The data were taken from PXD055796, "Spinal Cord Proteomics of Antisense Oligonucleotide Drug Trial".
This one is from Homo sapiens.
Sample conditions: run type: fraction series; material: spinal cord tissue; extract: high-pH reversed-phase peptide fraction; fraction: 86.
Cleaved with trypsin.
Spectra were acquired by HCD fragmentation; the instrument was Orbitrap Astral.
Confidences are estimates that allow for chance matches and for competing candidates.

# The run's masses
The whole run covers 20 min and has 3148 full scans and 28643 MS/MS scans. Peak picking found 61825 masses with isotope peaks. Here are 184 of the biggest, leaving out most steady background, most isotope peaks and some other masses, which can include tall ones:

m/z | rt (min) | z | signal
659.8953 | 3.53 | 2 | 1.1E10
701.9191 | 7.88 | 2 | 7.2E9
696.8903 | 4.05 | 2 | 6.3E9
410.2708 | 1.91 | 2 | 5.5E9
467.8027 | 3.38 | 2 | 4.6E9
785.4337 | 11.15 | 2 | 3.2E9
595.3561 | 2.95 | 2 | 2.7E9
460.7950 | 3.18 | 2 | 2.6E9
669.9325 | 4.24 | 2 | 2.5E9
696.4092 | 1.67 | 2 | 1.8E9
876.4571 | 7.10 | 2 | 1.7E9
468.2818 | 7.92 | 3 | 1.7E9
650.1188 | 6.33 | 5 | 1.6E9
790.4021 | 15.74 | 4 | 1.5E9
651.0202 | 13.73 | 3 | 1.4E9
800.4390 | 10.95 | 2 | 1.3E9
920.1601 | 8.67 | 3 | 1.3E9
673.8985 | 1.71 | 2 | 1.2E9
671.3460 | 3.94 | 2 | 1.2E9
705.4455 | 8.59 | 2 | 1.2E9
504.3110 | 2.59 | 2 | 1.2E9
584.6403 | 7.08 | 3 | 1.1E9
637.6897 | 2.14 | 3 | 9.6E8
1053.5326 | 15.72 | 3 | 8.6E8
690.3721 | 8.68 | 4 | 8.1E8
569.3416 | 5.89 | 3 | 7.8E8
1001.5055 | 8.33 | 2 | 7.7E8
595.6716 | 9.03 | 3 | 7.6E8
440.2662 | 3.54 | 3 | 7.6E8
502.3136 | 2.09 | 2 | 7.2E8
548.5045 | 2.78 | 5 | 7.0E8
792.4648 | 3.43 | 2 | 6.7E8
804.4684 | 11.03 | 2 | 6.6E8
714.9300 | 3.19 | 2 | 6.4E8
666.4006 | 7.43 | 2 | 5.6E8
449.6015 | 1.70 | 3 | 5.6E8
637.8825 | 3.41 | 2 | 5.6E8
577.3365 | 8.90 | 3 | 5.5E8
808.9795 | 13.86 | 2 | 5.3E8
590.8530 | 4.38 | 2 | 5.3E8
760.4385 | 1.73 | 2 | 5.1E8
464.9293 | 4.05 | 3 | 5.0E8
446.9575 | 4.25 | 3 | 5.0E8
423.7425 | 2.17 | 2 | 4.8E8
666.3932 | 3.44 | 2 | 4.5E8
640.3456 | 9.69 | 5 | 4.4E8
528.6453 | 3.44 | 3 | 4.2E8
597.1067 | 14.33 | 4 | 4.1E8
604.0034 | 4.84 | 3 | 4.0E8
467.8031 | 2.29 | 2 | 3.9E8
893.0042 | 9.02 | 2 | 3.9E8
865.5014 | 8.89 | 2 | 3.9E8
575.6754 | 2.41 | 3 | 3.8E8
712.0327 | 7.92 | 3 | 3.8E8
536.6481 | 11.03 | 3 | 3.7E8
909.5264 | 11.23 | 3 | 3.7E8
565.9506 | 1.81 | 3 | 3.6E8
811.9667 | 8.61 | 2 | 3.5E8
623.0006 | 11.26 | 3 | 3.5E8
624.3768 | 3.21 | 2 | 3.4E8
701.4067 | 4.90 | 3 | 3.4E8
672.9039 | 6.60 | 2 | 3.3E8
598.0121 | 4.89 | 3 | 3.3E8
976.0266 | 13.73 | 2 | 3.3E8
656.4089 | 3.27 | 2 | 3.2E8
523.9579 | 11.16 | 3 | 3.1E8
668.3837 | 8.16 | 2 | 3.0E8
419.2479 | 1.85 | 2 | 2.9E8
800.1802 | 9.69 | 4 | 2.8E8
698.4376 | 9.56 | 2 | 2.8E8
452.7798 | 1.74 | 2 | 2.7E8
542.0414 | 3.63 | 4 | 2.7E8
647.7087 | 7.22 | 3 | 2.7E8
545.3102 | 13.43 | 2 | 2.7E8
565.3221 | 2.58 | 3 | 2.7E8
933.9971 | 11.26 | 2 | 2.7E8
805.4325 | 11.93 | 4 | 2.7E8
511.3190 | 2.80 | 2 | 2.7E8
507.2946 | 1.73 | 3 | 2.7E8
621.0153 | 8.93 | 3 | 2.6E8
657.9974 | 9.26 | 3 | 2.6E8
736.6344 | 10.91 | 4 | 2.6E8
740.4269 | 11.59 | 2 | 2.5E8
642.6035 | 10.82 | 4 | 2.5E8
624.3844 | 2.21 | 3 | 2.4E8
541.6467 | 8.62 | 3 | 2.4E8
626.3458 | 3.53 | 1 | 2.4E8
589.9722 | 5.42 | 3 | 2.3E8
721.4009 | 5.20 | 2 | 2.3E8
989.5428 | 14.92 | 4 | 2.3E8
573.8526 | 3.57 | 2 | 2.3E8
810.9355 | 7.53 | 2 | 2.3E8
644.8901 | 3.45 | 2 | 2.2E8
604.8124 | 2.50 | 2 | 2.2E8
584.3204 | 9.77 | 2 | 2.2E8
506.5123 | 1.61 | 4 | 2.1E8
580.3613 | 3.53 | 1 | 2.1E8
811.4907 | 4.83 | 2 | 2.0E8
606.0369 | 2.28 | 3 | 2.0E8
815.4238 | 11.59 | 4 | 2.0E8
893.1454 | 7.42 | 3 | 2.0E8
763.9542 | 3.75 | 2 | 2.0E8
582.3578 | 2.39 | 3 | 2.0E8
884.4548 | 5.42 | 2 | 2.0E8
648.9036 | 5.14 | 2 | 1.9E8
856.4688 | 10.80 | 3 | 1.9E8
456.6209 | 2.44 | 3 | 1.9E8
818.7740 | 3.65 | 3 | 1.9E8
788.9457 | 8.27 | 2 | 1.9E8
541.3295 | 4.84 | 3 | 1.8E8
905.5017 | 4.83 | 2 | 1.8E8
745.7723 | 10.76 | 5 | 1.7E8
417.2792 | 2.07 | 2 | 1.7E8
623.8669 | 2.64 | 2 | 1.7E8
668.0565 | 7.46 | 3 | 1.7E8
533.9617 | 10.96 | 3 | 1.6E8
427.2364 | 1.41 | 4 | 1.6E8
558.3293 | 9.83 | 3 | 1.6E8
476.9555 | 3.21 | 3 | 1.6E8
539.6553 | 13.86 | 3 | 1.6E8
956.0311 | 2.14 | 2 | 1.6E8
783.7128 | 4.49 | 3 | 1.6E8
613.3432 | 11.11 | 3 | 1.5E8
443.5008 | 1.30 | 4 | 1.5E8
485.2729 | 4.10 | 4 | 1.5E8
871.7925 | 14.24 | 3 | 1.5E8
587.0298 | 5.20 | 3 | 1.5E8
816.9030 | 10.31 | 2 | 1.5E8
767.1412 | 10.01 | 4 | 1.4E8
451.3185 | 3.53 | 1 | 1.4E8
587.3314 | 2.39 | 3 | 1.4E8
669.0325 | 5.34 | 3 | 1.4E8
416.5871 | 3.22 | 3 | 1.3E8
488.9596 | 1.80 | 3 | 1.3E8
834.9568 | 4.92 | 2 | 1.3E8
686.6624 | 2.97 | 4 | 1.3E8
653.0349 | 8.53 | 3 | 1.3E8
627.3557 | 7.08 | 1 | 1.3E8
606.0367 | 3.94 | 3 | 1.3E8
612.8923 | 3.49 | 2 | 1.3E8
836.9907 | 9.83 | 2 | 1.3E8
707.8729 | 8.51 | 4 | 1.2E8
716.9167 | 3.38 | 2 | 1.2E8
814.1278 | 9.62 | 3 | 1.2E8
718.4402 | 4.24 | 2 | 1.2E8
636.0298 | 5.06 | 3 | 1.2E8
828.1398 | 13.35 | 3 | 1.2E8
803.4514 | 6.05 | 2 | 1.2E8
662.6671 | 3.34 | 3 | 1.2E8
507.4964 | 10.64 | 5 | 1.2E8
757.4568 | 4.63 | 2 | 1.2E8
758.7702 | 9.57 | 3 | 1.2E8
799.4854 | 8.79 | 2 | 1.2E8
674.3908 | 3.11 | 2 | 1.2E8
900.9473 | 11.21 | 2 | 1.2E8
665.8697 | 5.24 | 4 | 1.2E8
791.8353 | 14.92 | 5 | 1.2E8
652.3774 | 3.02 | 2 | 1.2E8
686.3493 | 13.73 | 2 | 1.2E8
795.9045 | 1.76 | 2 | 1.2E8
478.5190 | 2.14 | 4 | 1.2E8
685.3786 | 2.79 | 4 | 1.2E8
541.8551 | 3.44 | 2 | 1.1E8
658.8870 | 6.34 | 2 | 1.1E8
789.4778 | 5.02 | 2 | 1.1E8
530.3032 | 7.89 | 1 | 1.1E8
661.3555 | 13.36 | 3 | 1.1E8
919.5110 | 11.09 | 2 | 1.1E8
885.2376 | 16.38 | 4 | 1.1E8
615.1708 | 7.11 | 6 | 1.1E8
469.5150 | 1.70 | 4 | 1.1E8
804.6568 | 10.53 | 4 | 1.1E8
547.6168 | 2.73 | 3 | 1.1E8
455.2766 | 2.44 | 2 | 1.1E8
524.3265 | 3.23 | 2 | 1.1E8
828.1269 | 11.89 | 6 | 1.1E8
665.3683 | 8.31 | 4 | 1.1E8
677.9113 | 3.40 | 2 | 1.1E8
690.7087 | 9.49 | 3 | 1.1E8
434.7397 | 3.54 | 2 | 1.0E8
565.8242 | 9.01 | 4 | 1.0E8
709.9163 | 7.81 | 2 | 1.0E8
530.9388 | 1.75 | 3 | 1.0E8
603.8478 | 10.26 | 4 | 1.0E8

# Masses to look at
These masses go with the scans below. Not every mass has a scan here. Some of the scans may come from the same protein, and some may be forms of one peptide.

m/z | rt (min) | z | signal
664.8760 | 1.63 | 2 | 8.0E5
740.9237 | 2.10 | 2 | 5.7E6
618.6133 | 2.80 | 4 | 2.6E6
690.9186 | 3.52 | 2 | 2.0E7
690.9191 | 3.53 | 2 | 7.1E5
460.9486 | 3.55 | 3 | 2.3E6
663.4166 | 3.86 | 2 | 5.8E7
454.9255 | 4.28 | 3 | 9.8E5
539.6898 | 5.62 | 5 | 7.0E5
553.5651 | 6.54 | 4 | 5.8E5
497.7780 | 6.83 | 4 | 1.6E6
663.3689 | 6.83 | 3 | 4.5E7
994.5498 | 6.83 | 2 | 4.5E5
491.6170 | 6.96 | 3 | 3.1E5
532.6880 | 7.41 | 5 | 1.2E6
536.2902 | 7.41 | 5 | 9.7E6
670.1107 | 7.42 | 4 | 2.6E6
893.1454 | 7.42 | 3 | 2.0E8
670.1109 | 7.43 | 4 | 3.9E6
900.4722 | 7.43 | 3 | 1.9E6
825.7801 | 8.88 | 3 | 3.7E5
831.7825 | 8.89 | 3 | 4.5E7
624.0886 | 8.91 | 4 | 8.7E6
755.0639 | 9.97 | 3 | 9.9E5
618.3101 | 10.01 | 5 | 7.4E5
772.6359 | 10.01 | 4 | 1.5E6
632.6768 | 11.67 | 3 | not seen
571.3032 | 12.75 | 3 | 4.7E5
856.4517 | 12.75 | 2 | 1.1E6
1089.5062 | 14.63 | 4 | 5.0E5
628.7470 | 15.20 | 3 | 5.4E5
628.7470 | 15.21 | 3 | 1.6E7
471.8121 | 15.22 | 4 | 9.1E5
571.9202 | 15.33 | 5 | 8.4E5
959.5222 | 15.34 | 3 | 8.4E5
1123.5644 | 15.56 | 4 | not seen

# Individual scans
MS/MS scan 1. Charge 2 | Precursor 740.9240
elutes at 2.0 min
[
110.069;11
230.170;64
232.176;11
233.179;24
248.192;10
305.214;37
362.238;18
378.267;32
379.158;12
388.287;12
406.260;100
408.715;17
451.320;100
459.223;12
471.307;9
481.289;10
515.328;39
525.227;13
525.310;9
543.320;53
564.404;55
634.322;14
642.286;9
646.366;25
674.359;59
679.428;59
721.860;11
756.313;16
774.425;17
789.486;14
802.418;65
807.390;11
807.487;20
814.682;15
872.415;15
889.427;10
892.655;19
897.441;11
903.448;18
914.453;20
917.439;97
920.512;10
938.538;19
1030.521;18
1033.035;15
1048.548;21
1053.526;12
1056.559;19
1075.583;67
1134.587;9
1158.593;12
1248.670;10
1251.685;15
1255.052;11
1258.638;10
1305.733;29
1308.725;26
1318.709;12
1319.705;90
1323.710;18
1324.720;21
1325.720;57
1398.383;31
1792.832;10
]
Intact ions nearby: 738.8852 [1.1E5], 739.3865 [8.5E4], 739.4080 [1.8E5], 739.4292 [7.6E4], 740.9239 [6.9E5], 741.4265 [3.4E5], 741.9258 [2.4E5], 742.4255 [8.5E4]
Putative peptide: (+304.21)-THMQDLK(+304.21), confident, 99%
Interpreted peaks:
* 110.07 = imm. H
* 305.21 = intact tag
* 378.27 = a1
* 406.26 = b1
* 451.32 = y1
* 459.22 = b5²⁺
* 515.33 = a2
* 525.31 = b2-H2O
* 543.32 = b2
* 564.40 = y2
* 646.37 = a3
* 674.36 = b3
* 679.43 = y3
* 774.43 = a4
* 789.49 = y4-H2O
* 802.42 = b4
* 807.49 = y4
* 917.44 = b5
* 920.51 = y5-H2O
* 938.54 = y5
* 1030.52 = b6
* 1075.58 = y6

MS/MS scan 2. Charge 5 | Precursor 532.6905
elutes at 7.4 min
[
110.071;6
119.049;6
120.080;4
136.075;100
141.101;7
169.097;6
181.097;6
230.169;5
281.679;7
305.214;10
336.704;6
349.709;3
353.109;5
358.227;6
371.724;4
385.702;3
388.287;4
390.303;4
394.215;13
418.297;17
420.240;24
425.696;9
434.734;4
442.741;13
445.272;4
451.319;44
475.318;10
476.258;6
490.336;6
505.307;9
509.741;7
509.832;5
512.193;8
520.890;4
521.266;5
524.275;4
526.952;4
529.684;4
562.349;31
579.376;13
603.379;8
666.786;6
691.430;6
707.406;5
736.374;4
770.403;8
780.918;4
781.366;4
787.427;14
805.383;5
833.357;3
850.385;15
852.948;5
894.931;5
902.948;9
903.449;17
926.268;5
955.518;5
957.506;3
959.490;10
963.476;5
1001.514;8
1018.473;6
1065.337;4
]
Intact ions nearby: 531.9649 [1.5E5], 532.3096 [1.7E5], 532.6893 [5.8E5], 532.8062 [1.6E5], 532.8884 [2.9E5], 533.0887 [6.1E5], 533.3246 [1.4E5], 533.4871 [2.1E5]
Putative peptide: (+304.21)-LGQS(-18.01)DPAPLQHQMDIYQK(+304.21), leaning, 70%; else (+304.21)-LGQSD(-18.01)PAPLQHQMDIYQK(+304.21), doubtful, 20%
Localization is not certain.
Interpreted peaks under the best match:
* 110.07 = imm. H
* 136.08 = imm. Y
* 141.10 = internal PA-CO
* 169.10 = internal PA
* 281.68 = y2-NH3²⁺
* 305.21 = intact tag
* 371.72 = y3²⁺
* 390.30 = a1
* 418.30 = b1
* 451.32 = y1
* 475.32 = b2
* 476.26 = internal PLQH
* 512.19 = internal HQMD
* 562.35 = y2-NH3
* 579.38 = y2
* 603.38 = b3
* 770.40 = b5-NH3
* 787.43 = b5
* 852.95 = y11²⁺
* 902.95 = b14²⁺
* 903.45 = b14²⁺ iso1
* 955.52 = b7
* 959.49 = b15²⁺

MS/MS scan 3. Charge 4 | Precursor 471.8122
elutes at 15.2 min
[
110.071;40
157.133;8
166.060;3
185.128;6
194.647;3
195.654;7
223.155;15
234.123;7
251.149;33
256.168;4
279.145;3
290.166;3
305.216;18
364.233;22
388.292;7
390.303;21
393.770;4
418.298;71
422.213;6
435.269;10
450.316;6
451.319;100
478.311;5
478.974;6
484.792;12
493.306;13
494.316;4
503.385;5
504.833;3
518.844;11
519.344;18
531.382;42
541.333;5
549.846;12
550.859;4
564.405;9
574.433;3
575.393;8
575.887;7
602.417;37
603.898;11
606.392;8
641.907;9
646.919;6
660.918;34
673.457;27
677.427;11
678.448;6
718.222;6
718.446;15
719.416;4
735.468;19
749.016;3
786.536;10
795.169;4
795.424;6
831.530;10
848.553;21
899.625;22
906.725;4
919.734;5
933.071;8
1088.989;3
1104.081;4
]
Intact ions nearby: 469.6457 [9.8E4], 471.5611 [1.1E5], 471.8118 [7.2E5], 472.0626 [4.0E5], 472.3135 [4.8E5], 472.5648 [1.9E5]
Putative peptide: (+304.21)-ILAAILHLGNLK(+304.21), confident, 99%
Interpreted peaks:
* 110.07 = imm. H
* 157.13 = internal LA-CO
* 185.13 = internal LA
* 223.16 = internal LH-CO
* 251.15 = internal LH
* 305.22 = intact tag
* 364.23 = internal ILH
* 390.30 = a1
* 418.30 = b1
* 422.21 = internal HLGN
* 435.27 = internal AILH
* 451.32 = y1
* 484.79 = y6-NH3²⁺
* 493.31 = y6²⁺
* 503.39 = a2
* 518.84 = b7²⁺
* 531.38 = b2
* 541.33 = y7-NH3²⁺
* 549.85 = y7²⁺
* 564.41 = y2
* 574.43 = a3
* 575.39 = b8²⁺
* 602.42 = b3
* 603.90 = b9²⁺
* 606.39 = y8²⁺
* 641.91 = y9²⁺
* 660.92 = b10²⁺
* 673.46 = b4
* 677.43 = y10²⁺
* 678.45 = y3
* 718.45 = y4-NH3
* 735.47 = y4
* 786.54 = b5
* 831.53 = y5-NH3
* 848.55 = y5
* 899.63 = b6

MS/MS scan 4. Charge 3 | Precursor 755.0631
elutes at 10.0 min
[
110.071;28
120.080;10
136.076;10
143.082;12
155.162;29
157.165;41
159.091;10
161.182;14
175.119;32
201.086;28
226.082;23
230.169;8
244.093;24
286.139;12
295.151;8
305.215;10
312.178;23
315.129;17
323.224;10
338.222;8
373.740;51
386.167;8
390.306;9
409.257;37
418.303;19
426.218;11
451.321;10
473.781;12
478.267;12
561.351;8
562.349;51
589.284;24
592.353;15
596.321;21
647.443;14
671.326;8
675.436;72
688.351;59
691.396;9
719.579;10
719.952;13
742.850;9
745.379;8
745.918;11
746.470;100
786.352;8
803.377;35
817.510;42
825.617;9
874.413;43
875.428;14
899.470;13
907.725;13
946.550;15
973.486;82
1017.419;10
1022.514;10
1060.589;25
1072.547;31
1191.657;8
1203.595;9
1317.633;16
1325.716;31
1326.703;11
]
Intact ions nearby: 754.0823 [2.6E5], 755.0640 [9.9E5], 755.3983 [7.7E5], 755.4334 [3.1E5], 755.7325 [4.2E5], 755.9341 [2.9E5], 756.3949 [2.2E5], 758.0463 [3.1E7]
Putative peptide: (+304.21)-LSGIAAENMVVADVYNHR, confident, 99%
Interpreted peaks:
* 110.07 = imm. H
* 136.08 = imm. Y
* 143.08 = internal AA
* 175.12 = y1
* 201.09 = internal AE
* 226.08 = internal EN-H2O
* 244.09 = internal EN
* 286.14 = internal VAD
* 305.22 = intact tag
* 312.18 = y2
* 315.13 = internal AEN
* 386.17 = internal AAEN
* 390.31 = a1
* 418.30 = b1
* 426.22 = y3
* 562.35 = b3
* 589.28 = y4
* 647.44 = a4
* 671.33 = y5-NH3
* 675.44 = b4
* 688.35 = y5
* 746.47 = b5
* 786.35 = y6-NH3
* 803.38 = y6
* 817.51 = b6
* 874.41 = y7
* 946.55 = b7
* 973.49 = y8
* 1060.59 = b8
* 1072.55 = y9
* 1203.60 = y10
* 1317.63 = y11

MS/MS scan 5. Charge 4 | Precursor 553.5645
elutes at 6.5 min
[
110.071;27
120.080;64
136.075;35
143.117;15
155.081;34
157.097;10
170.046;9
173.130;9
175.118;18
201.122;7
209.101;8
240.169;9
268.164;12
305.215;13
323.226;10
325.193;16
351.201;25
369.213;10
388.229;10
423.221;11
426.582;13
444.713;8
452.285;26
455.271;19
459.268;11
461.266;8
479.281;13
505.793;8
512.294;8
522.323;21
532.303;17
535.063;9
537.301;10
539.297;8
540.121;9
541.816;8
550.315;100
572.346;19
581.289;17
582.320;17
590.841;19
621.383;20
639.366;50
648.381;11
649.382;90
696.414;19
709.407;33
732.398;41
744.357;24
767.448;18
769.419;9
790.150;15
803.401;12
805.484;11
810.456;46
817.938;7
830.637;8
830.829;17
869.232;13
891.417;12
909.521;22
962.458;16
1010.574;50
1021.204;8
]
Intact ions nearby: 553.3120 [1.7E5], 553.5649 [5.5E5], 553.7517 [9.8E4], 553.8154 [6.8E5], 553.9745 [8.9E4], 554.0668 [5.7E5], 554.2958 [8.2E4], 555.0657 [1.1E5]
Putative peptide: (+304.21)-SSAVVGEPGITVTHLAVNR, confident, 99%
Interpreted peaks:
* 110.07 = imm. H
* 155.08 = internal PG
* 157.10 = internal VG
* 173.13 = internal TV-CO
* 175.12 = y1
* 201.12 = internal TV
* 268.16 = internal PGI
* 305.22 = intact tag
* 369.21 = internal PGIT
* 388.23 = y3
* 426.58 = y12³⁺
* 455.27 = y8²⁺
* 459.27 = y4
* 461.27 = b2-H2O
* 479.28 = b2
* 505.79 = y9²⁺
* 522.32 = a3
* 532.30 = b3-H2O
* 550.32 = b3
* 572.35 = y5
* 582.32 = y11-NH3²⁺
* 590.84 = y11²⁺
* 621.38 = a4
* 639.37 = y12²⁺
* 649.38 = b4
* 709.41 = y6
* 732.40 = y14²⁺
* 805.48 = b6
* 810.46 = y7
* 909.52 = y8
* 1010.57 = y9

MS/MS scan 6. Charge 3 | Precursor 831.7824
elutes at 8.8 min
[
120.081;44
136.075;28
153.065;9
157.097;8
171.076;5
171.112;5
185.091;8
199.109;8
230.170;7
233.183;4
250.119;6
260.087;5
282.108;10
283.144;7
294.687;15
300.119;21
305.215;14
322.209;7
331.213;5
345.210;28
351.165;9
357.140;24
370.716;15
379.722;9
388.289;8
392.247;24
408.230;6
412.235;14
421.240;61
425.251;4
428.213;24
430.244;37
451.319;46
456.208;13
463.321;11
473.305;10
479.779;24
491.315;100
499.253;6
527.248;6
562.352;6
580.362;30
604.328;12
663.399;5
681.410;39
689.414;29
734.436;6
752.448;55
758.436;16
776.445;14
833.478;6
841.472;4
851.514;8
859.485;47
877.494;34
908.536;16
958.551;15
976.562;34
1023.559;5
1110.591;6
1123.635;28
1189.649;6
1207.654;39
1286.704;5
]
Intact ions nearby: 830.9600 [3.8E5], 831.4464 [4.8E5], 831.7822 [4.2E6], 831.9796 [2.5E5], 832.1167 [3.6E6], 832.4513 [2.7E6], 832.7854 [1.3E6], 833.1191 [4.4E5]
Putative peptide: (+304.21)-SVPTSTVFYPSDGVATEK(+304.21), confident, 99%
Interpreted peaks:
* 120.08 = imm. F
* 136.08 = imm. Y
* 157.10 = internal GV
* 171.11 = internal VA
* 185.09 = internal PS
* 199.11 = internal PT
* 260.09 = internal SDG
* 282.11 = internal PSD-H2O
* 300.12 = internal PSD
* 305.22 = intact tag
* 357.14 = internal PSDG
* 392.25 = b1
* 451.32 = y1
* 456.21 = internal PSDGV
* 463.32 = a2
* 473.31 = b2-H2O
* 491.32 = b2
* 527.25 = internal PSDGVA
* 562.35 = y2-H2O
* 580.36 = y2
* 604.33 = y9²⁺
* 663.40 = y3-H2O
* 681.41 = y3
* 689.41 = b4
* 734.44 = y4-H2O
* 752.45 = y4
* 758.44 = b5-H2O
* 776.45 = b5
* 851.51 = y5
* 859.49 = b6-H2O
* 877.49 = b6
* 908.54 = y6
* 958.55 = b7-H2O
* 976.56 = b7
* 1023.56 = y7
* 1110.59 = y8
* 1123.64 = b8
* 1189.65 = y9-H2O
* 1207.65 = y9
* 1286.70 = b9

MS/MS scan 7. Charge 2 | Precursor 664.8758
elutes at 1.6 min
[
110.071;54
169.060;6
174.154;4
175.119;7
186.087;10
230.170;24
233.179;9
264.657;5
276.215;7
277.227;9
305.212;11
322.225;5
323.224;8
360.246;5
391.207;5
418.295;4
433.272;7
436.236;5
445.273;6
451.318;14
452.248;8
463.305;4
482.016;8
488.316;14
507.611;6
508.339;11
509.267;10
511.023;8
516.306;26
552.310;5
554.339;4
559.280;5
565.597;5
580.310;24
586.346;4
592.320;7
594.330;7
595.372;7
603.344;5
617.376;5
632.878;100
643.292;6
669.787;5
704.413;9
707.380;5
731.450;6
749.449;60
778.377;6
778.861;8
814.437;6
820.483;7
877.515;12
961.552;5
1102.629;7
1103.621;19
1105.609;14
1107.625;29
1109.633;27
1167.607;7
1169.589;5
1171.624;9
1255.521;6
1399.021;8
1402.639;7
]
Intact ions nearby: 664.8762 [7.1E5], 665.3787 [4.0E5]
Putative peptide: (+304.21)-M(+15.99)GAPGSGK(+304.21), confident, 99%
Interpreted peaks:
* 305.21 = intact tag
* 445.27 = b2-CH4SO
* 451.32 = y1
* 452.25 = b1
* 508.34 = y2
* 509.27 = b2
* 516.31 = b3-CH4SO
* 552.31 = a3
* 580.31 = b3
* 595.37 = y3
* 632.88 = precursor-CH4SO²⁺
* 731.45 = y5-H2O
* 749.45 = y5
* 814.44 = b7-CH4SO
* 820.48 = y6
* 877.52 = y7

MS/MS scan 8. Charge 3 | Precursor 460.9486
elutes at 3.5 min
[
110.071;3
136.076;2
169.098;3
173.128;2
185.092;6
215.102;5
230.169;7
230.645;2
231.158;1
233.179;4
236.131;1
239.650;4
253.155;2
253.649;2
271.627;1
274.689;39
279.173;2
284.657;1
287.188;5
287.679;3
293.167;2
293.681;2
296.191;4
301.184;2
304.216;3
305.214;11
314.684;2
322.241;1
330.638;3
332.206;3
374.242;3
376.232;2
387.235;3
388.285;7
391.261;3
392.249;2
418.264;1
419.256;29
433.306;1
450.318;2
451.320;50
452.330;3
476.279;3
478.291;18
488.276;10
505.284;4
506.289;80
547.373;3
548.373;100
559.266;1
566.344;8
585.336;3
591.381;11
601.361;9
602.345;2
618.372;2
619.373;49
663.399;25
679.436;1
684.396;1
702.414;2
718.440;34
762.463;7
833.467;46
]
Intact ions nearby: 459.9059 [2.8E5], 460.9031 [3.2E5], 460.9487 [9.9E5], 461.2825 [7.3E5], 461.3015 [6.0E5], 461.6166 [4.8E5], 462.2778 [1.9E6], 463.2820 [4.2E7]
Putative peptide: (+304.21)-NSIVDPK(+304.21), confident, 98%
Interpreted peaks:
* 215.10 = internal VD
* 274.69 = y2²⁺
* 305.21 = intact tag
* 332.21 = y3²⁺
* 391.26 = a1
* 419.26 = b1
* 433.31 = y1-H2O
* 451.32 = y1
* 478.29 = a2
* 488.28 = b2-H2O
* 506.29 = b2
* 548.37 = y2
* 591.38 = a3
* 601.36 = b3-H2O
* 602.35 = b3-NH3
* 619.37 = b3
* 663.40 = y3
* 718.44 = b4
* 762.46 = y4
* 833.47 = b5

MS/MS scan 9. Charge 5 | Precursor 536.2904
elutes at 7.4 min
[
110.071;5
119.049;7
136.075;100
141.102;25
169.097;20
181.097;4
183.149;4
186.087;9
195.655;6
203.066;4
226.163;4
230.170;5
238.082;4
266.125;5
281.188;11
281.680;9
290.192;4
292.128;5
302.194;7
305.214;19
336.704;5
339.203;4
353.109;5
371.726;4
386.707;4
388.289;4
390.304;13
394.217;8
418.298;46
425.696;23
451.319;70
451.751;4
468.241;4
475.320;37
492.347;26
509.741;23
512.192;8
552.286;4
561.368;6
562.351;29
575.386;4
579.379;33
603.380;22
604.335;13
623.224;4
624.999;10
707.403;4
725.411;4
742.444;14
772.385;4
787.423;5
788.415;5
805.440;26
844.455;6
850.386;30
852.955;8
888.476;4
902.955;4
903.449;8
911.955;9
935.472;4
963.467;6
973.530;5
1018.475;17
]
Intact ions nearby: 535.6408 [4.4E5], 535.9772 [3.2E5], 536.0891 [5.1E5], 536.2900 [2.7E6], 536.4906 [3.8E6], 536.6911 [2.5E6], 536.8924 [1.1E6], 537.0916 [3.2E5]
Putative peptide: (+304.21)-LGQSDPAPLQHQMDIYQK(+304.21), confident, 99%
Interpreted peaks:
* 110.07 = imm. H
* 136.08 = imm. Y
* 141.10 = internal PA-CO
* 169.10 = internal PA
* 186.09 = internal GQ
* 203.07 = internal SD
* 226.16 = y1²⁺
* 266.13 = internal QH
* 281.68 = y2-NH3²⁺
* 290.19 = y2²⁺
* 292.13 = internal YQ
* 305.21 = intact tag
* 339.20 = internal PLQ
* 371.73 = y3²⁺
* 390.30 = a1
* 418.30 = b1
* 451.32 = y1
* 475.32 = b2
* 512.19 = internal HQMD
* 561.37 = y2-H2O
* 562.35 = y2-NH3
* 575.39 = a3
* 579.38 = y2
* 603.38 = b3
* 625.00 = y13³⁺
* 725.41 = y3-NH3
* 742.44 = y3
* 787.42 = b5-H2O
* 788.42 = b5-NH3
* 805.44 = b5
* 844.46 = y11-NH3²⁺
* 852.96 = y11²⁺
* 888.48 = y12²⁺
* 902.96 = b14-H2O²⁺
* 903.45 = b14-NH3²⁺
* 911.96 = b14²⁺
* 973.53 = b7

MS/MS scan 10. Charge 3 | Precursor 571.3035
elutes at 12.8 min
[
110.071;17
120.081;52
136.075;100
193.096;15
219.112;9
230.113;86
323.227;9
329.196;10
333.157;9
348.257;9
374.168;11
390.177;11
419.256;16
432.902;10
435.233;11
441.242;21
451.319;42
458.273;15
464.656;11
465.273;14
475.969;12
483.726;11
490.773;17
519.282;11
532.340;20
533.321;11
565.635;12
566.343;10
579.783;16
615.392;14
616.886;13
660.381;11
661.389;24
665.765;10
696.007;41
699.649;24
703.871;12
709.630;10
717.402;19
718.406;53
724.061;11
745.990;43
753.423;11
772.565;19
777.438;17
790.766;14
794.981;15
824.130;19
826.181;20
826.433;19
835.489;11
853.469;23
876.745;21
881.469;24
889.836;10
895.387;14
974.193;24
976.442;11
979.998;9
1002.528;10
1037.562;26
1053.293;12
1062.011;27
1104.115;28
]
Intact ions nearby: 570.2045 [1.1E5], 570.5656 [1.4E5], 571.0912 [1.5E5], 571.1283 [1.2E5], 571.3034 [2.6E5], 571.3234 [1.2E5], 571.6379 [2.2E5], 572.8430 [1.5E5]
Putative peptide: (+304.21)-NLEGYVGFANLPN, confident, 99%
Interpreted peaks:
* 120.08 = imm. F
* 136.08 = imm. Y
* 230.11 = y2
* 333.16 = internal FAN
* 390.18 = internal GFAN
* 419.26 = b1
* 532.34 = b2
* 565.64 = precursor-NH3³⁺
* 661.39 = b3
* 718.41 = b4
* 853.47 = a5
* 881.47 = b5
* 1037.56 = b7

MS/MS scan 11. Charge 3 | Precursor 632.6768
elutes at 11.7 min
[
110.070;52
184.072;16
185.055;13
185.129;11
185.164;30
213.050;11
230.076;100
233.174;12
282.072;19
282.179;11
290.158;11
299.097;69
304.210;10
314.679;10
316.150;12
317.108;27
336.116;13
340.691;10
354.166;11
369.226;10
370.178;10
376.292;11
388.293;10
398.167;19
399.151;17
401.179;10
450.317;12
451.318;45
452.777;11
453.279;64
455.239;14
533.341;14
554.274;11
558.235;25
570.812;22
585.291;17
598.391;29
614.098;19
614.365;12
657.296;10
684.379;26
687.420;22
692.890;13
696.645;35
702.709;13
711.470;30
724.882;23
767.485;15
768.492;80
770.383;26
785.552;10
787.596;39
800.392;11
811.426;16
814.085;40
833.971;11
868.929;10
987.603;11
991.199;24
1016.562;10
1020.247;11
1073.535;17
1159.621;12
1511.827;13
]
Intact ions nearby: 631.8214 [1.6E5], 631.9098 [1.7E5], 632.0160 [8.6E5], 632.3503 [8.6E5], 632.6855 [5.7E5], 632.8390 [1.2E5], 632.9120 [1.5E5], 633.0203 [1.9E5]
Putative peptide: NDSVIVDTFHGLFK(+304.21), confident, 99%
Interpreted peaks:
* 110.07 = imm. H
* 213.05 = b2-NH3
* 230.08 = b2
* 299.10 = b3-H2O
* 316.15 = internal VDT
* 317.11 = b3
* 398.17 = b4-H2O
* 399.15 = b4-NH3
* 451.32 = y1
* 453.28 = y5²⁺
* 455.24 = internal FHGL
* 598.39 = y2
* 684.38 = y9²⁺
* 711.47 = y3
* 768.49 = y4
* 833.97 = y12²⁺

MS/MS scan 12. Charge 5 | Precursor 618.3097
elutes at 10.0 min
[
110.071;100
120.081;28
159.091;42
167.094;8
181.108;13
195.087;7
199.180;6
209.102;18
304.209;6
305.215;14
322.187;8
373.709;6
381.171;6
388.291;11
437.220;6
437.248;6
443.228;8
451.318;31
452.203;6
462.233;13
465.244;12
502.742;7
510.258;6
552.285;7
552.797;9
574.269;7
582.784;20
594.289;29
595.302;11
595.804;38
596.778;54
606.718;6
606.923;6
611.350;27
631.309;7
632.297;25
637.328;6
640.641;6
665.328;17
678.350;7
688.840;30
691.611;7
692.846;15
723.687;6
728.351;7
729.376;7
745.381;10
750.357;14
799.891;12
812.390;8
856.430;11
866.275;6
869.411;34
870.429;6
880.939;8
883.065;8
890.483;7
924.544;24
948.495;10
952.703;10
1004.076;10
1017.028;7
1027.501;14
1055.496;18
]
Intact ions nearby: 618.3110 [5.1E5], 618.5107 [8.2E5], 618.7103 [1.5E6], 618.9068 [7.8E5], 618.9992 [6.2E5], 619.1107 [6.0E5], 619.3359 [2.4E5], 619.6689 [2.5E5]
Putative peptide: (+304.21)-C(+57.02)EAFGWHAIIVDGHSVEELC(+57.02)K(+304.21) + a sodium ion in place of a proton (+21.982 Da) (site open), fairly confident, 90%
Interpreted peaks:
* 110.07 = imm. H
* 120.08 = imm. F
* 159.09 = imm. W
* 167.09 = internal GH-CO
* 181.11 = internal HA-CO
* 195.09 = internal GH
* 209.10 = internal HA
* 305.22 = intact tag
* 322.19 = internal HAI
* 437.25 = a1
* 443.23 = y8³⁺
* 451.32 = y1
* 452.20 = internal GWHA
* 462.23 = y9³⁺
* 465.24 = b1
* 552.29 = y6²⁺
* 594.29 = b2
* 595.80 = y7²⁺
* 596.78 = b7²⁺
* 611.35 = y2
* 632.30 = b8²⁺
* 637.33 = a3
* 665.33 = b3
* 678.35 = y15³⁺
* 688.84 = b9²⁺
* 692.85 = y9²⁺
* 745.38 = b10²⁺
* 750.36 = y10²⁺
* 799.89 = y11²⁺
* 812.39 = b4
* 856.43 = y12²⁺
* 869.41 = b5
* 880.94 = b13²⁺
* 948.50 = y14²⁺
* 1017.03 = y15²⁺
* 1027.50 = a6
* 1055.50 = b6

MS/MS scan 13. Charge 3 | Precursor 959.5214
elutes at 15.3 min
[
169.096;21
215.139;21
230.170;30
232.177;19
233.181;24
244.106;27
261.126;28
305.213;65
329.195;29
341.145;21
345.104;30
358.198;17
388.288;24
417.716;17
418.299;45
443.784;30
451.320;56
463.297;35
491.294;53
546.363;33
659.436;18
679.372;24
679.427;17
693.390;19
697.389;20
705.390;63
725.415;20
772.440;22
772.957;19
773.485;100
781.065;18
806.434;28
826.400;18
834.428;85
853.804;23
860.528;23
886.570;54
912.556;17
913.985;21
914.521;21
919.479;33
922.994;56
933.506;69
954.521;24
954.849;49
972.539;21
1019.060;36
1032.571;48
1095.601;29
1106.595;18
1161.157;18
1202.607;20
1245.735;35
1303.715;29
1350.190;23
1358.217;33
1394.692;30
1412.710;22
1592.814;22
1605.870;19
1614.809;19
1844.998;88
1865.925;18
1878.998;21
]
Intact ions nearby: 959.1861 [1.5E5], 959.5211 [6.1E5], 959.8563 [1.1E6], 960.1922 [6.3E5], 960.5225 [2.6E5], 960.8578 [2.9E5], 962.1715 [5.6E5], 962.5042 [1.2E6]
Putative peptide: (+304.21)-WVDEVVPAAPYVTTLETLDK(+304.21) and a sodium ion in place of a proton (+21.982 Da), position not fixed by the fragments, tentative, 40%; else another sequence or form, tentative, 60%
Interpreted peaks:
* 305.21 = intact tag
* 451.32 = y1
* 463.30 = a1
* 491.29 = b1
* 679.43 = y3
* 705.39 = b3
* 806.43 = a4
* 834.43 = b4
* 922.99 = y14²⁺
* 933.51 = b5
* 972.54 = y15²⁺
* 1032.57 = b6
* 1605.87 = y11
* 1845.00 = y14

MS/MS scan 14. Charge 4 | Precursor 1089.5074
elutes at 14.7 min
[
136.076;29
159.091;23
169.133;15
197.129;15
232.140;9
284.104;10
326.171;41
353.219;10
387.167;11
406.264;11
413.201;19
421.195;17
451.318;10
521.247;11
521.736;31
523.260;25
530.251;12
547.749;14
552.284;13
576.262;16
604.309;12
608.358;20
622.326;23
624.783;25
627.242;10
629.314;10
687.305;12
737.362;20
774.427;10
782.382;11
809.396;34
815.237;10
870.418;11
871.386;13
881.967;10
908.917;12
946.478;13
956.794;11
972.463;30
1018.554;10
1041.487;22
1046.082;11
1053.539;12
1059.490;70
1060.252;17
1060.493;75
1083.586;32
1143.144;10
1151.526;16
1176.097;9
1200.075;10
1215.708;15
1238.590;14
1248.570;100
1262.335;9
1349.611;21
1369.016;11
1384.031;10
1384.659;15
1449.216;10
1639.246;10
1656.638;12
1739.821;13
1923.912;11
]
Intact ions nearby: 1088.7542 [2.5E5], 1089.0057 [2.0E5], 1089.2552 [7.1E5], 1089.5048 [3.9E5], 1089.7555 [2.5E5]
Putative peptide: (+304.21)-TDSSNYSPVEMWNGGC(+57.02)QIVALNFQTPGPEMDVYQGR via the M+3 peak, fairly confident, 85%; else another sequence or form, doubtful, 15%
Interpreted peaks:
* 136.08 = imm. Y
* 159.09 = imm. W
* 169.13 = internal PV-CO
* 197.13 = internal PV
* 232.14 = y2
* 326.17 = internal PVE
* 406.26 = b1
* 413.20 = internal SPVE
* 523.26 = y4
* 547.75 = y9²⁺
* 576.26 = y10²⁺
* 622.33 = y5
* 624.78 = y11²⁺
* 627.24 = internal PGPEMD
* 737.36 = y6
* 809.40 = b5
* 972.46 = b6
* 1041.49 = b7-H2O
* 1059.49 = b7
* 1060.49 = b7 iso1
* 1151.53 = y10
* 1238.59 = b9-NH3
* 1248.57 = y11
* 1349.61 = y12
* 1384.66 = b10

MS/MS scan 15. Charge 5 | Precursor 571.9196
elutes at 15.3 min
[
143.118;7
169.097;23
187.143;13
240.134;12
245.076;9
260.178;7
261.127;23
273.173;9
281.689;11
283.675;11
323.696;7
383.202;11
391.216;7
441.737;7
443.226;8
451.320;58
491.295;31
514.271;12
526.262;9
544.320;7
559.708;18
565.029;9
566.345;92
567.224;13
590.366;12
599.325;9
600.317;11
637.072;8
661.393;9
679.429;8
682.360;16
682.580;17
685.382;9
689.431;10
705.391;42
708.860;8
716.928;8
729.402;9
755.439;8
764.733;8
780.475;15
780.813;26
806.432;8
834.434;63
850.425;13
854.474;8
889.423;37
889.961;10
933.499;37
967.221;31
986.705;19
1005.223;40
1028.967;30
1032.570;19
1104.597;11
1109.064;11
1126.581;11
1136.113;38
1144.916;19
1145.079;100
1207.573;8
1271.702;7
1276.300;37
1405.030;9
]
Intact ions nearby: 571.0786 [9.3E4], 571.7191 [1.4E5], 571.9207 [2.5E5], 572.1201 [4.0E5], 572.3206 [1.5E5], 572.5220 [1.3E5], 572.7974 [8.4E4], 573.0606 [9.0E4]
Putative peptide: (+304.21)-WVDEVVPAAPYVTTLETLDK(+304.21) via the M+1 peak, confident, 99%
Interpreted peaks:
* 240.13 = internal PAA
* 283.68 = y2²⁺
* 451.32 = y1
* 491.30 = b1
* 566.35 = y2
* 590.37 = b2
* 679.43 = y3
* 705.39 = b3
* 780.48 = y4
* 806.43 = a4
* 834.43 = b4
* 854.47 = y13-H2O²⁺
* 933.50 = b5
* 1032.57 = b6
* 1271.70 = b9

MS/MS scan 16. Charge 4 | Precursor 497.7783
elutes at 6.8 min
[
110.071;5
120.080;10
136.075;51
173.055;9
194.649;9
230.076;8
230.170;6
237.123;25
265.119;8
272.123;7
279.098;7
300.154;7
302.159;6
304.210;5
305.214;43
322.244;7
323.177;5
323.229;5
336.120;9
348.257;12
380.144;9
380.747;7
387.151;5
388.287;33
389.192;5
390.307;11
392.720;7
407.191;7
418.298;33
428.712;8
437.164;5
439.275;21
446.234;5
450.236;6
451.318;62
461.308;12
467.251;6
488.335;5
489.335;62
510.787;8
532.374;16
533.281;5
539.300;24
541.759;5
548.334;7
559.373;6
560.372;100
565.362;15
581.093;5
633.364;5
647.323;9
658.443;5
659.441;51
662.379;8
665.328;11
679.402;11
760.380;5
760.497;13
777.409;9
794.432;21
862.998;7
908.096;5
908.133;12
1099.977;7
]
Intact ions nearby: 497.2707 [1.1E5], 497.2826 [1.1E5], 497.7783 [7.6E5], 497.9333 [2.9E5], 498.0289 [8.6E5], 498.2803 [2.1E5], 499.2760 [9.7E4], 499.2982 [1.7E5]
Putative peptide: (+304.21)-LAAVTYN(+0.98)GVDNNK(+304.21), fairly confident, 95%
Interpreted peaks:
* 136.08 = imm. Y
* 173.06 = internal N(+0.98)G
* 230.08 = internal DN
* 237.12 = internal TY-CO
* 265.12 = internal TY
* 272.12 = internal N(+0.98)GV
* 279.10 = internal YN(+0.98)
* 305.21 = intact tag
* 336.12 = internal YN(+0.98)G
* 380.14 = internal TYN(+0.98)
* 387.15 = internal N(+0.98)GVD
* 390.31 = a1
* 418.30 = b1
* 437.16 = internal TYN(+0.98)G
* 451.32 = y1
* 467.25 = y6-NH3²⁺
* 489.34 = b2
* 532.37 = a3
* 533.28 = y7²⁺
* 548.33 = y2-NH3
* 560.37 = b3
* 565.36 = y2
* 659.44 = b4
* 662.38 = y3-NH3
* 665.33 = y9²⁺
* 679.40 = y3
* 777.41 = y4-NH3
* 794.43 = y4

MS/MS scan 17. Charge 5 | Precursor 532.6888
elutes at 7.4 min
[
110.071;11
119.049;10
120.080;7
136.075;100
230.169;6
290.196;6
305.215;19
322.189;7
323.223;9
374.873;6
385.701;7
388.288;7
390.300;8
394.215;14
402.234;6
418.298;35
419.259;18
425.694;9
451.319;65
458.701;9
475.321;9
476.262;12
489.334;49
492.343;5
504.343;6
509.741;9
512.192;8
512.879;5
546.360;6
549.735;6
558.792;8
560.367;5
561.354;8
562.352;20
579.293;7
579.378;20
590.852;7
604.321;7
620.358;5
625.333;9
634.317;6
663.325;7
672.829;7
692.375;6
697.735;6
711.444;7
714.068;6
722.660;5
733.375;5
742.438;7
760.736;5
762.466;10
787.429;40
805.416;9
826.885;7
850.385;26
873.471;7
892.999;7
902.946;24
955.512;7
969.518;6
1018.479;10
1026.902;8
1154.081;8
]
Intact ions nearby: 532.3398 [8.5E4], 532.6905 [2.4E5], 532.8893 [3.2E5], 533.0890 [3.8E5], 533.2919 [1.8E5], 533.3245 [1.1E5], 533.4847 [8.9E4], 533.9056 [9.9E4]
Putative peptide: (+304.21)-LGQS(-18.01)DPAPLQHQMDIYQK(+304.21), doubtful, 20%; else (+304.21)-LGQSD(-18.01)PAPLQHQMDIYQK(+304.21), doubtful, 20%; else another sequence or form, tentative, 60%
Localization is not certain.
Interpreted peaks under the best match:
* 110.07 = imm. H
* 136.08 = imm. Y
* 290.20 = y2²⁺
* 305.22 = intact tag
* 390.30 = a1
* 418.30 = b1
* 451.32 = y1
* 475.32 = b2
* 476.26 = internal PLQH
* 512.19 = internal HQMD
* 562.35 = y2-NH3
* 579.38 = y2
* 604.32 = internal PLQHQ
* 742.44 = y3
* 787.43 = b5
* 902.95 = b14²⁺
* 955.51 = b7

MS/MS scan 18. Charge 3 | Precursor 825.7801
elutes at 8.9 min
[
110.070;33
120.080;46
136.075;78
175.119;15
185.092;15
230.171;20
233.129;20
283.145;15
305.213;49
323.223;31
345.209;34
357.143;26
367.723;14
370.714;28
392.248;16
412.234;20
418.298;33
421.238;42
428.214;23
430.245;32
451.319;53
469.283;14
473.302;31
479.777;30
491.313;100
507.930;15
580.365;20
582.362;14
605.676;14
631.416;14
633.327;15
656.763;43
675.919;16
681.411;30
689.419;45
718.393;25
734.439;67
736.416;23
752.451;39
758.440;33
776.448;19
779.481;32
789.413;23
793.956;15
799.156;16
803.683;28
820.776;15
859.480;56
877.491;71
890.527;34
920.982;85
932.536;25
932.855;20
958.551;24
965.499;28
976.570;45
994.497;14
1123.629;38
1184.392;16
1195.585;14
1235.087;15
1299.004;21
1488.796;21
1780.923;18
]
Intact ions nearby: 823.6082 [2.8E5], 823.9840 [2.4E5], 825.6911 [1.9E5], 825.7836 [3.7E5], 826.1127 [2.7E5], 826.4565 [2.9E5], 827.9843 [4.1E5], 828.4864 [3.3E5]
Putative peptide: no reliable match

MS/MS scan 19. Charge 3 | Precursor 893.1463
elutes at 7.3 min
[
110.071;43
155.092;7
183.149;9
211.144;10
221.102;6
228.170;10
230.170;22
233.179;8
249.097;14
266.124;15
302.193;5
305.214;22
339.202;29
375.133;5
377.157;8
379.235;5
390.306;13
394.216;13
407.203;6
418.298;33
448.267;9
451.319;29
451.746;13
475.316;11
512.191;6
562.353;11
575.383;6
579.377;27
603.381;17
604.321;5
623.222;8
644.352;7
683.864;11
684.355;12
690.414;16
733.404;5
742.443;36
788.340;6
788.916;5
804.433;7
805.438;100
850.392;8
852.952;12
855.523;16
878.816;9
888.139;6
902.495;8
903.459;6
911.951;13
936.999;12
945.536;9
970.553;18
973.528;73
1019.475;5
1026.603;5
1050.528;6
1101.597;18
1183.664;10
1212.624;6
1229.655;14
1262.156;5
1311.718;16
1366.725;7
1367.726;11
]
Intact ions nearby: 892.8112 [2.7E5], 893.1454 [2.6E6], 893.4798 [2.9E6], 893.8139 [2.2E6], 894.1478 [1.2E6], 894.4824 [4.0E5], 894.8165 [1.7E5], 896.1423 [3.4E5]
The same neutral mass as scan 9, in a different charge state and at about the same time. Shared peaks include that scan's b3, b5, b7, b14²⁺, y1, y2, y3 and y11²⁺.
Putative peptide: (+304.21)-LGQSDPAPLQHQMDIYQK(+304.21), confident, 99%
Interpreted peaks:
* 110.07 = imm. H
* 183.15 = internal PL-CO
* 211.14 = internal PL
* 266.12 = internal QH
* 305.21 = intact tag
* 339.20 = internal PLQ
* 375.13 = internal QMD
* 379.24 = internal PAPL
* 390.31 = a1
* 418.30 = b1
* 451.32 = y1
* 475.32 = b2
* 512.19 = internal HQMD
* 562.35 = y2-NH3
* 575.38 = a3
* 579.38 = y2
* 603.38 = b3
* 604.32 = internal PLQHQ
* 644.35 = internal PAPLQH
* 683.86 = y8²⁺
* 690.41 = b4
* 742.44 = y3
* 788.92 = b12²⁺
* 804.43 = y10²⁺
* 805.44 = b5
* 852.95 = y11²⁺
* 855.52 = y4
* 902.50 = b6
* 903.46 = b14-NH3²⁺
* 911.95 = b14²⁺
* 937.00 = y13²⁺
* 945.54 = a7
* 970.55 = y5
* 973.53 = b7
* 1101.60 = y6
* 1183.66 = b9
* 1212.62 = y7-NH3
* 1229.66 = y7
* 1311.72 = b10
* 1366.73 = y8
* 1367.73 = y8 iso1

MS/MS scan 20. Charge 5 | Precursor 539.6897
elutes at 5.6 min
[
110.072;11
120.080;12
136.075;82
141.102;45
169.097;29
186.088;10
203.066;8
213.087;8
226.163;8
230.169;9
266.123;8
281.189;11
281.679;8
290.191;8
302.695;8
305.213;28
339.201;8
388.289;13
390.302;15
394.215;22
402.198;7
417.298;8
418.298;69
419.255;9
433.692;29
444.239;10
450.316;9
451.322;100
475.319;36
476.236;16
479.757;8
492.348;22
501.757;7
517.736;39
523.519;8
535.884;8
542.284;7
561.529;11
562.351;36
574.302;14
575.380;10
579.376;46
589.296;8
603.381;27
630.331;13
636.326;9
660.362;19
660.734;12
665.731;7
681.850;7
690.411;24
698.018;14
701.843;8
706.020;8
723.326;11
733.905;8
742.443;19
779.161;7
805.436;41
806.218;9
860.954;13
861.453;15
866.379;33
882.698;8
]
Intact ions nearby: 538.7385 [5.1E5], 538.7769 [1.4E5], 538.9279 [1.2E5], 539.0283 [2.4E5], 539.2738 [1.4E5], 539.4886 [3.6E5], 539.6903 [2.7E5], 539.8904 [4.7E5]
Putative peptide: (+304.21)-LGQSDPAPLQHQM(+15.99)DIYQK(+304.21) via the M+1 peak, leaning, 80%; else (+304.21)-LGQSDPAP(+15.99)LQHQMDIYQK(+304.21) via the M+1 peak, doubtful, 15%
Localization is not certain.
Interpreted peaks under the best match:
* 110.07 = imm. H
* 136.08 = imm. Y
* 141.10 = internal PA-CO
* 169.10 = internal PA
* 186.09 = internal GQ
* 203.07 = internal SD
* 213.09 = internal DP
* 226.16 = y1²⁺
* 266.12 = internal QH
* 281.68 = y2-NH3²⁺
* 290.19 = y2²⁺
* 305.21 = intact tag
* 339.20 = internal PLQ
* 390.30 = a1
* 418.30 = b1
* 451.32 = y1
* 475.32 = b2
* 535.88 = precursor-H2O⁵⁺
* 562.35 = y2-NH3
* 574.30 = y11³⁺
* 575.38 = a3
* 579.38 = y2
* 603.38 = b3
* 630.33 = y13³⁺
* 690.41 = b4
* 742.44 = y3
* 805.44 = b5
* 860.95 = y11²⁺
* 861.45 = y11²⁺ iso1

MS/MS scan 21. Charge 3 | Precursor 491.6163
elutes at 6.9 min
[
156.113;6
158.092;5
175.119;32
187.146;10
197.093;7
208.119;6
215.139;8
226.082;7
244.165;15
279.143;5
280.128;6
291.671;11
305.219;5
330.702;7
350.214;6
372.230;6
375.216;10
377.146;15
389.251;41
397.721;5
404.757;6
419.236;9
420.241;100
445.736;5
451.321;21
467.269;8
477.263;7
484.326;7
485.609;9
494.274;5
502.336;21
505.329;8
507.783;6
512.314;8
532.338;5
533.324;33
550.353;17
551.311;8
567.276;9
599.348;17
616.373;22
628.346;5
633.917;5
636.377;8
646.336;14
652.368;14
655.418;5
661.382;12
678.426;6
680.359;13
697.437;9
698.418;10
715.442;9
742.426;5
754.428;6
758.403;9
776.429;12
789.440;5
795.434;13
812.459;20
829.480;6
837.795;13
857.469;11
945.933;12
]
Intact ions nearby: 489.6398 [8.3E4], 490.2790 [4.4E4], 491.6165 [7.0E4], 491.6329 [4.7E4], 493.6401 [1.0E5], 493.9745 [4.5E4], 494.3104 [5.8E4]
Putative peptide: (+304.21)-DLQN(-17.03)VNITLR, leaning, 75%; else another sequence or form, doubtful, 25%
Interpreted peaks:
* 158.09 = y1-NH3
* 175.12 = y1
* 197.09 = internal N(-17.03)V
* 215.14 = internal IT
* 226.08 = internal QN(-17.03)
* 389.25 = y3
* 420.24 = b1
* 484.33 = y4-H2O
* 485.61 = precursor-H2O³⁺
* 502.34 = y4
* 505.33 = a2
* 533.32 = b2
* 599.35 = y5-NH3
* 616.37 = y5
* 661.38 = b3
* 697.44 = y6-H2O
* 698.42 = y6-NH3
* 715.44 = y6
* 758.40 = b4
* 795.43 = y7-NH3
* 812.46 = y7
* 857.47 = b5

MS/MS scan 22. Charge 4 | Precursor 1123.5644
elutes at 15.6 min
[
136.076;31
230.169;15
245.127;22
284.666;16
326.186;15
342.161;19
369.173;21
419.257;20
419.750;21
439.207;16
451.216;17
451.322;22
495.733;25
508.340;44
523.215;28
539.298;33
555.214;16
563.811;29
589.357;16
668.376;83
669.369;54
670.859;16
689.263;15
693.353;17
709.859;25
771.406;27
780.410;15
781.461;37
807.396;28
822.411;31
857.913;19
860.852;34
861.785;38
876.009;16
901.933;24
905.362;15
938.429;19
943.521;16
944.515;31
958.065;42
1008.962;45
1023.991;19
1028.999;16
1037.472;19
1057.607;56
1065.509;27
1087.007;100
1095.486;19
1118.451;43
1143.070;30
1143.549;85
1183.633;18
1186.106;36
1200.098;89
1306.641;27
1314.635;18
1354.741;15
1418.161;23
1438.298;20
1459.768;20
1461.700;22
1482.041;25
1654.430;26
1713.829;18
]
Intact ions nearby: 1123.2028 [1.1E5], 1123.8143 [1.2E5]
Putative peptide: (+304.21)-NMQEPIALHEMDTSN(+0.98)GVLLPFYDPDTSIIYLC(+57.02)GK(+304.21), leaning, 70%; else another sequence or form, doubtful, 30%
Interpreted peaks:
* 136.08 = imm. Y
* 245.13 = internal PF
* 419.26 = b1
* 451.32 = y1
* 508.34 = y2
* 523.22 = internal PFYD
* 668.38 = y3
* 781.46 = y4
* 807.40 = b4
* 944.52 = y5
* 1008.96 = b15²⁺
* 1037.47 = b16²⁺
* 1057.61 = y6
* 1087.01 = b17²⁺
* 1143.55 = b18²⁺
* 1183.63 = b8-H2O
* 1200.10 = b19²⁺
* 1314.64 = y32³⁺
* 1713.83 = b12

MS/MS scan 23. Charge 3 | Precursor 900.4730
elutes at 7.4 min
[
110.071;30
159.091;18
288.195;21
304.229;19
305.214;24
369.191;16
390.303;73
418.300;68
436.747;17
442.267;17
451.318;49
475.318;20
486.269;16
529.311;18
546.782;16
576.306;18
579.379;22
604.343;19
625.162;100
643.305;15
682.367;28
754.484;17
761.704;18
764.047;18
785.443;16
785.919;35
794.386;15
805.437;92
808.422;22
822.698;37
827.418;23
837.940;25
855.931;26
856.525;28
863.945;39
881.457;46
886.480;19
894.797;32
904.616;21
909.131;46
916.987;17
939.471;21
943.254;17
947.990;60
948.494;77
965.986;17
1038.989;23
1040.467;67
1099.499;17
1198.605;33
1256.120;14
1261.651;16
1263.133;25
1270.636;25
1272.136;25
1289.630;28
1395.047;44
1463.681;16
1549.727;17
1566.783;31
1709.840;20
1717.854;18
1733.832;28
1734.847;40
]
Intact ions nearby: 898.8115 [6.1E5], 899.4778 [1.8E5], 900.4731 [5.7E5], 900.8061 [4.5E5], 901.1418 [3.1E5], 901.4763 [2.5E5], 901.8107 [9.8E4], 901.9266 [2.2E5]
Putative peptide: (+304.21)-LGQSDPAPLQHQMDIYQK(+304.21) plus a sodium ion in place of a proton (+21.982 Da), site not determined, tentative, 40%; else another sequence or form, tentative, 60%
Interpreted peaks:
* 110.07 = imm. H
* 305.21 = intact tag
* 390.30 = a1
* 418.30 = b1
* 451.32 = y1
* 475.32 = b2
* 579.38 = y2
* 805.44 = b5
* 863.95 = y11²⁺
* 894.80 = precursor-NH3³⁺
* 939.47 = y13-NH3²⁺
* 947.99 = y13²⁺
* 948.49 = y13²⁺ iso1
* 1709.84 = y11-NH3

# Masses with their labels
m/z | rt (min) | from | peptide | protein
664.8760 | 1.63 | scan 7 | (+304.21)-M(+15.99)GAPGSGK(+304.21) | AK3
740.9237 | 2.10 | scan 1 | (+304.21)-THMQDLK(+304.21) | SEPTIN7 (or a close relative)
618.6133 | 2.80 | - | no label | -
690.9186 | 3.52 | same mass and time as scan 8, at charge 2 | (+304.21)-NSIVDPK(+304.21) | PLCD1
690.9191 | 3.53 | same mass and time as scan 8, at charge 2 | (+304.21)-NSIVDPK(+304.21) | PLCD1
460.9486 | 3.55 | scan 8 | (+304.21)-NSIVDPK(+304.21) | PLCD1
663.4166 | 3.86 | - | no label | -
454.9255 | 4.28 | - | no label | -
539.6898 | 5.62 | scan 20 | (+304.21)-LGQSDPAPLQHQM(+15.99)DIYQK(+304.21) via the M+1 peak (site uncertain) | TKT
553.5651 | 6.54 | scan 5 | (+304.21)-SSAVVGEPGITVTHLAVNR | TKT
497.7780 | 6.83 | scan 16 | (+304.21)-LAAVTYN(+0.98)GVDNNK(+304.21) | SEPTIN7
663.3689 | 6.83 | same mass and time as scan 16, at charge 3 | (+304.21)-LAAVTYN(+0.98)GVDNNK(+304.21) | SEPTIN7
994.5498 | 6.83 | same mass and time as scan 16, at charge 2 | (+304.21)-LAAVTYN(+0.98)GVDNNK(+304.21) | SEPTIN7
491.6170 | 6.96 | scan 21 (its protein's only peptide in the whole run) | (+304.21)-DLQN(-17.03)VNITLR (uncertain) | PHB1, if the peptide is right (rests on one peptide)
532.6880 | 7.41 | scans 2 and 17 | (+304.21)-LGQS(-18.01)DPAPLQHQMDIYQK(+304.21) (site uncertain) | TKT
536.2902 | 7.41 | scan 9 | (+304.21)-LGQSDPAPLQHQMDIYQK(+304.21) | TKT
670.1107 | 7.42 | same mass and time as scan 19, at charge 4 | (+304.21)-LGQSDPAPLQHQMDIYQK(+304.21) | TKT
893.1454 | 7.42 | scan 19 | (+304.21)-LGQSDPAPLQHQMDIYQK(+304.21) | TKT
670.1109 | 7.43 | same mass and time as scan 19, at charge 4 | (+304.21)-LGQSDPAPLQHQMDIYQK(+304.21) | TKT
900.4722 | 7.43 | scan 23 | (+304.21)-LGQSDPAPLQHQMDIYQK(+304.21) plus a sodium ion in place of a proton (+21.982 Da), site not determined (only a guess) | TKT, if the peptide is right
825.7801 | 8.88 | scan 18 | no label | -
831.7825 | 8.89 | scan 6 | (+304.21)-SVPTSTVFYPSDGVATEK(+304.21) | TKT
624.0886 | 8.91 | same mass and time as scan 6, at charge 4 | (+304.21)-SVPTSTVFYPSDGVATEK(+304.21) | TKT
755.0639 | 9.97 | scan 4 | (+304.21)-LSGIAAENMVVADVYNHR | USP4
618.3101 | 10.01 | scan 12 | (+304.21)-C(+57.02)EAFGWHAIIVDGHSVEELC(+57.02)K(+304.21), carrying a sodium ion in place of a proton (+21.982 Da) at an undetermined site | TKT
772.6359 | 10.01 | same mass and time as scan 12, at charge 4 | (+304.21)-C(+57.02)EAFGWHAIIVDGHSVEELC(+57.02)K(+304.21) and a sodium ion in place of a proton (+21.982 Da), position not fixed by the fragments | TKT
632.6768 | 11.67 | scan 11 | NDSVIVDTFHGLFK(+304.21) | USP4 (or a close relative)
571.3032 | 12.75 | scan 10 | (+304.21)-NLEGYVGFANLPN | SEPTIN7
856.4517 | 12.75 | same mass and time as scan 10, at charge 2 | (+304.21)-NLEGYVGFANLPN | SEPTIN7
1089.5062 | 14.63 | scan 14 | (+304.21)-TDSSNYSPVEMWNGGC(+57.02)QIVALNFQTPGPEMDVYQGR via the M+3 peak | PLCD1
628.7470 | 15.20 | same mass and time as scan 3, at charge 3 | (+304.21)-ILAAILHLGNLK(+304.21) | MYO1D
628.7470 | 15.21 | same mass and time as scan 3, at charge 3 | (+304.21)-ILAAILHLGNLK(+304.21) | MYO1D
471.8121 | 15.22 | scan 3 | (+304.21)-ILAAILHLGNLK(+304.21) | MYO1D
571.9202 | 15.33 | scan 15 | (+304.21)-WVDEVVPAAPYVTTLETLDK(+304.21) via the M+1 peak | PCYT2
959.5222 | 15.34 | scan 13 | (+304.21)-WVDEVVPAAPYVTTLETLDK(+304.21) with a sodium ion in place of a proton (+21.982 Da) (unlocalised) (only a guess) | PCYT2, if the peptide is right
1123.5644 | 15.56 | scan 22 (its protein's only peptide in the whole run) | (+304.21)-NMQEPIALHEMDTSN(+0.98)GVLLPFYDPDTSIIYLC(+57.02)GK(+304.21) (uncertain) | CORO1C, if the peptide is right (rests on one peptide)

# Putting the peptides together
- Scans 1, 10 and 16: 3 peptides of Septin-7 (SEPTIN7, Q16181). These scans cover residues 26-38, 292-298 and 314-326 of its 437 residues. 1 of the peptides could also come from a close relative.
- Scans 2, 5, 6, 9, 12, 19 and 20: 4 peptides of Transketolase (TKT, P29401). These scans cover residues 187-204, 206-226, 439-456 and 573-591 of its 623 residues. Scans 17 and 23 may belong here too.
- Scans 4 and 11: 2 peptides of Ubiquitin carboxyl-terminal hydrolase 4 (USP4, Q13107). These scans cover residues 443-456 and 525-542 of its 963 residues. 1 of the peptides could also come from a close relative.
- Scans 8 and 14: 2 peptides of 1-phosphatidylinositol 4,5-bisphosphate phosphodiesterase delta-1 (PLCD1, P51178). These scans cover residues 557-592 and 649-655 of its 756 residues.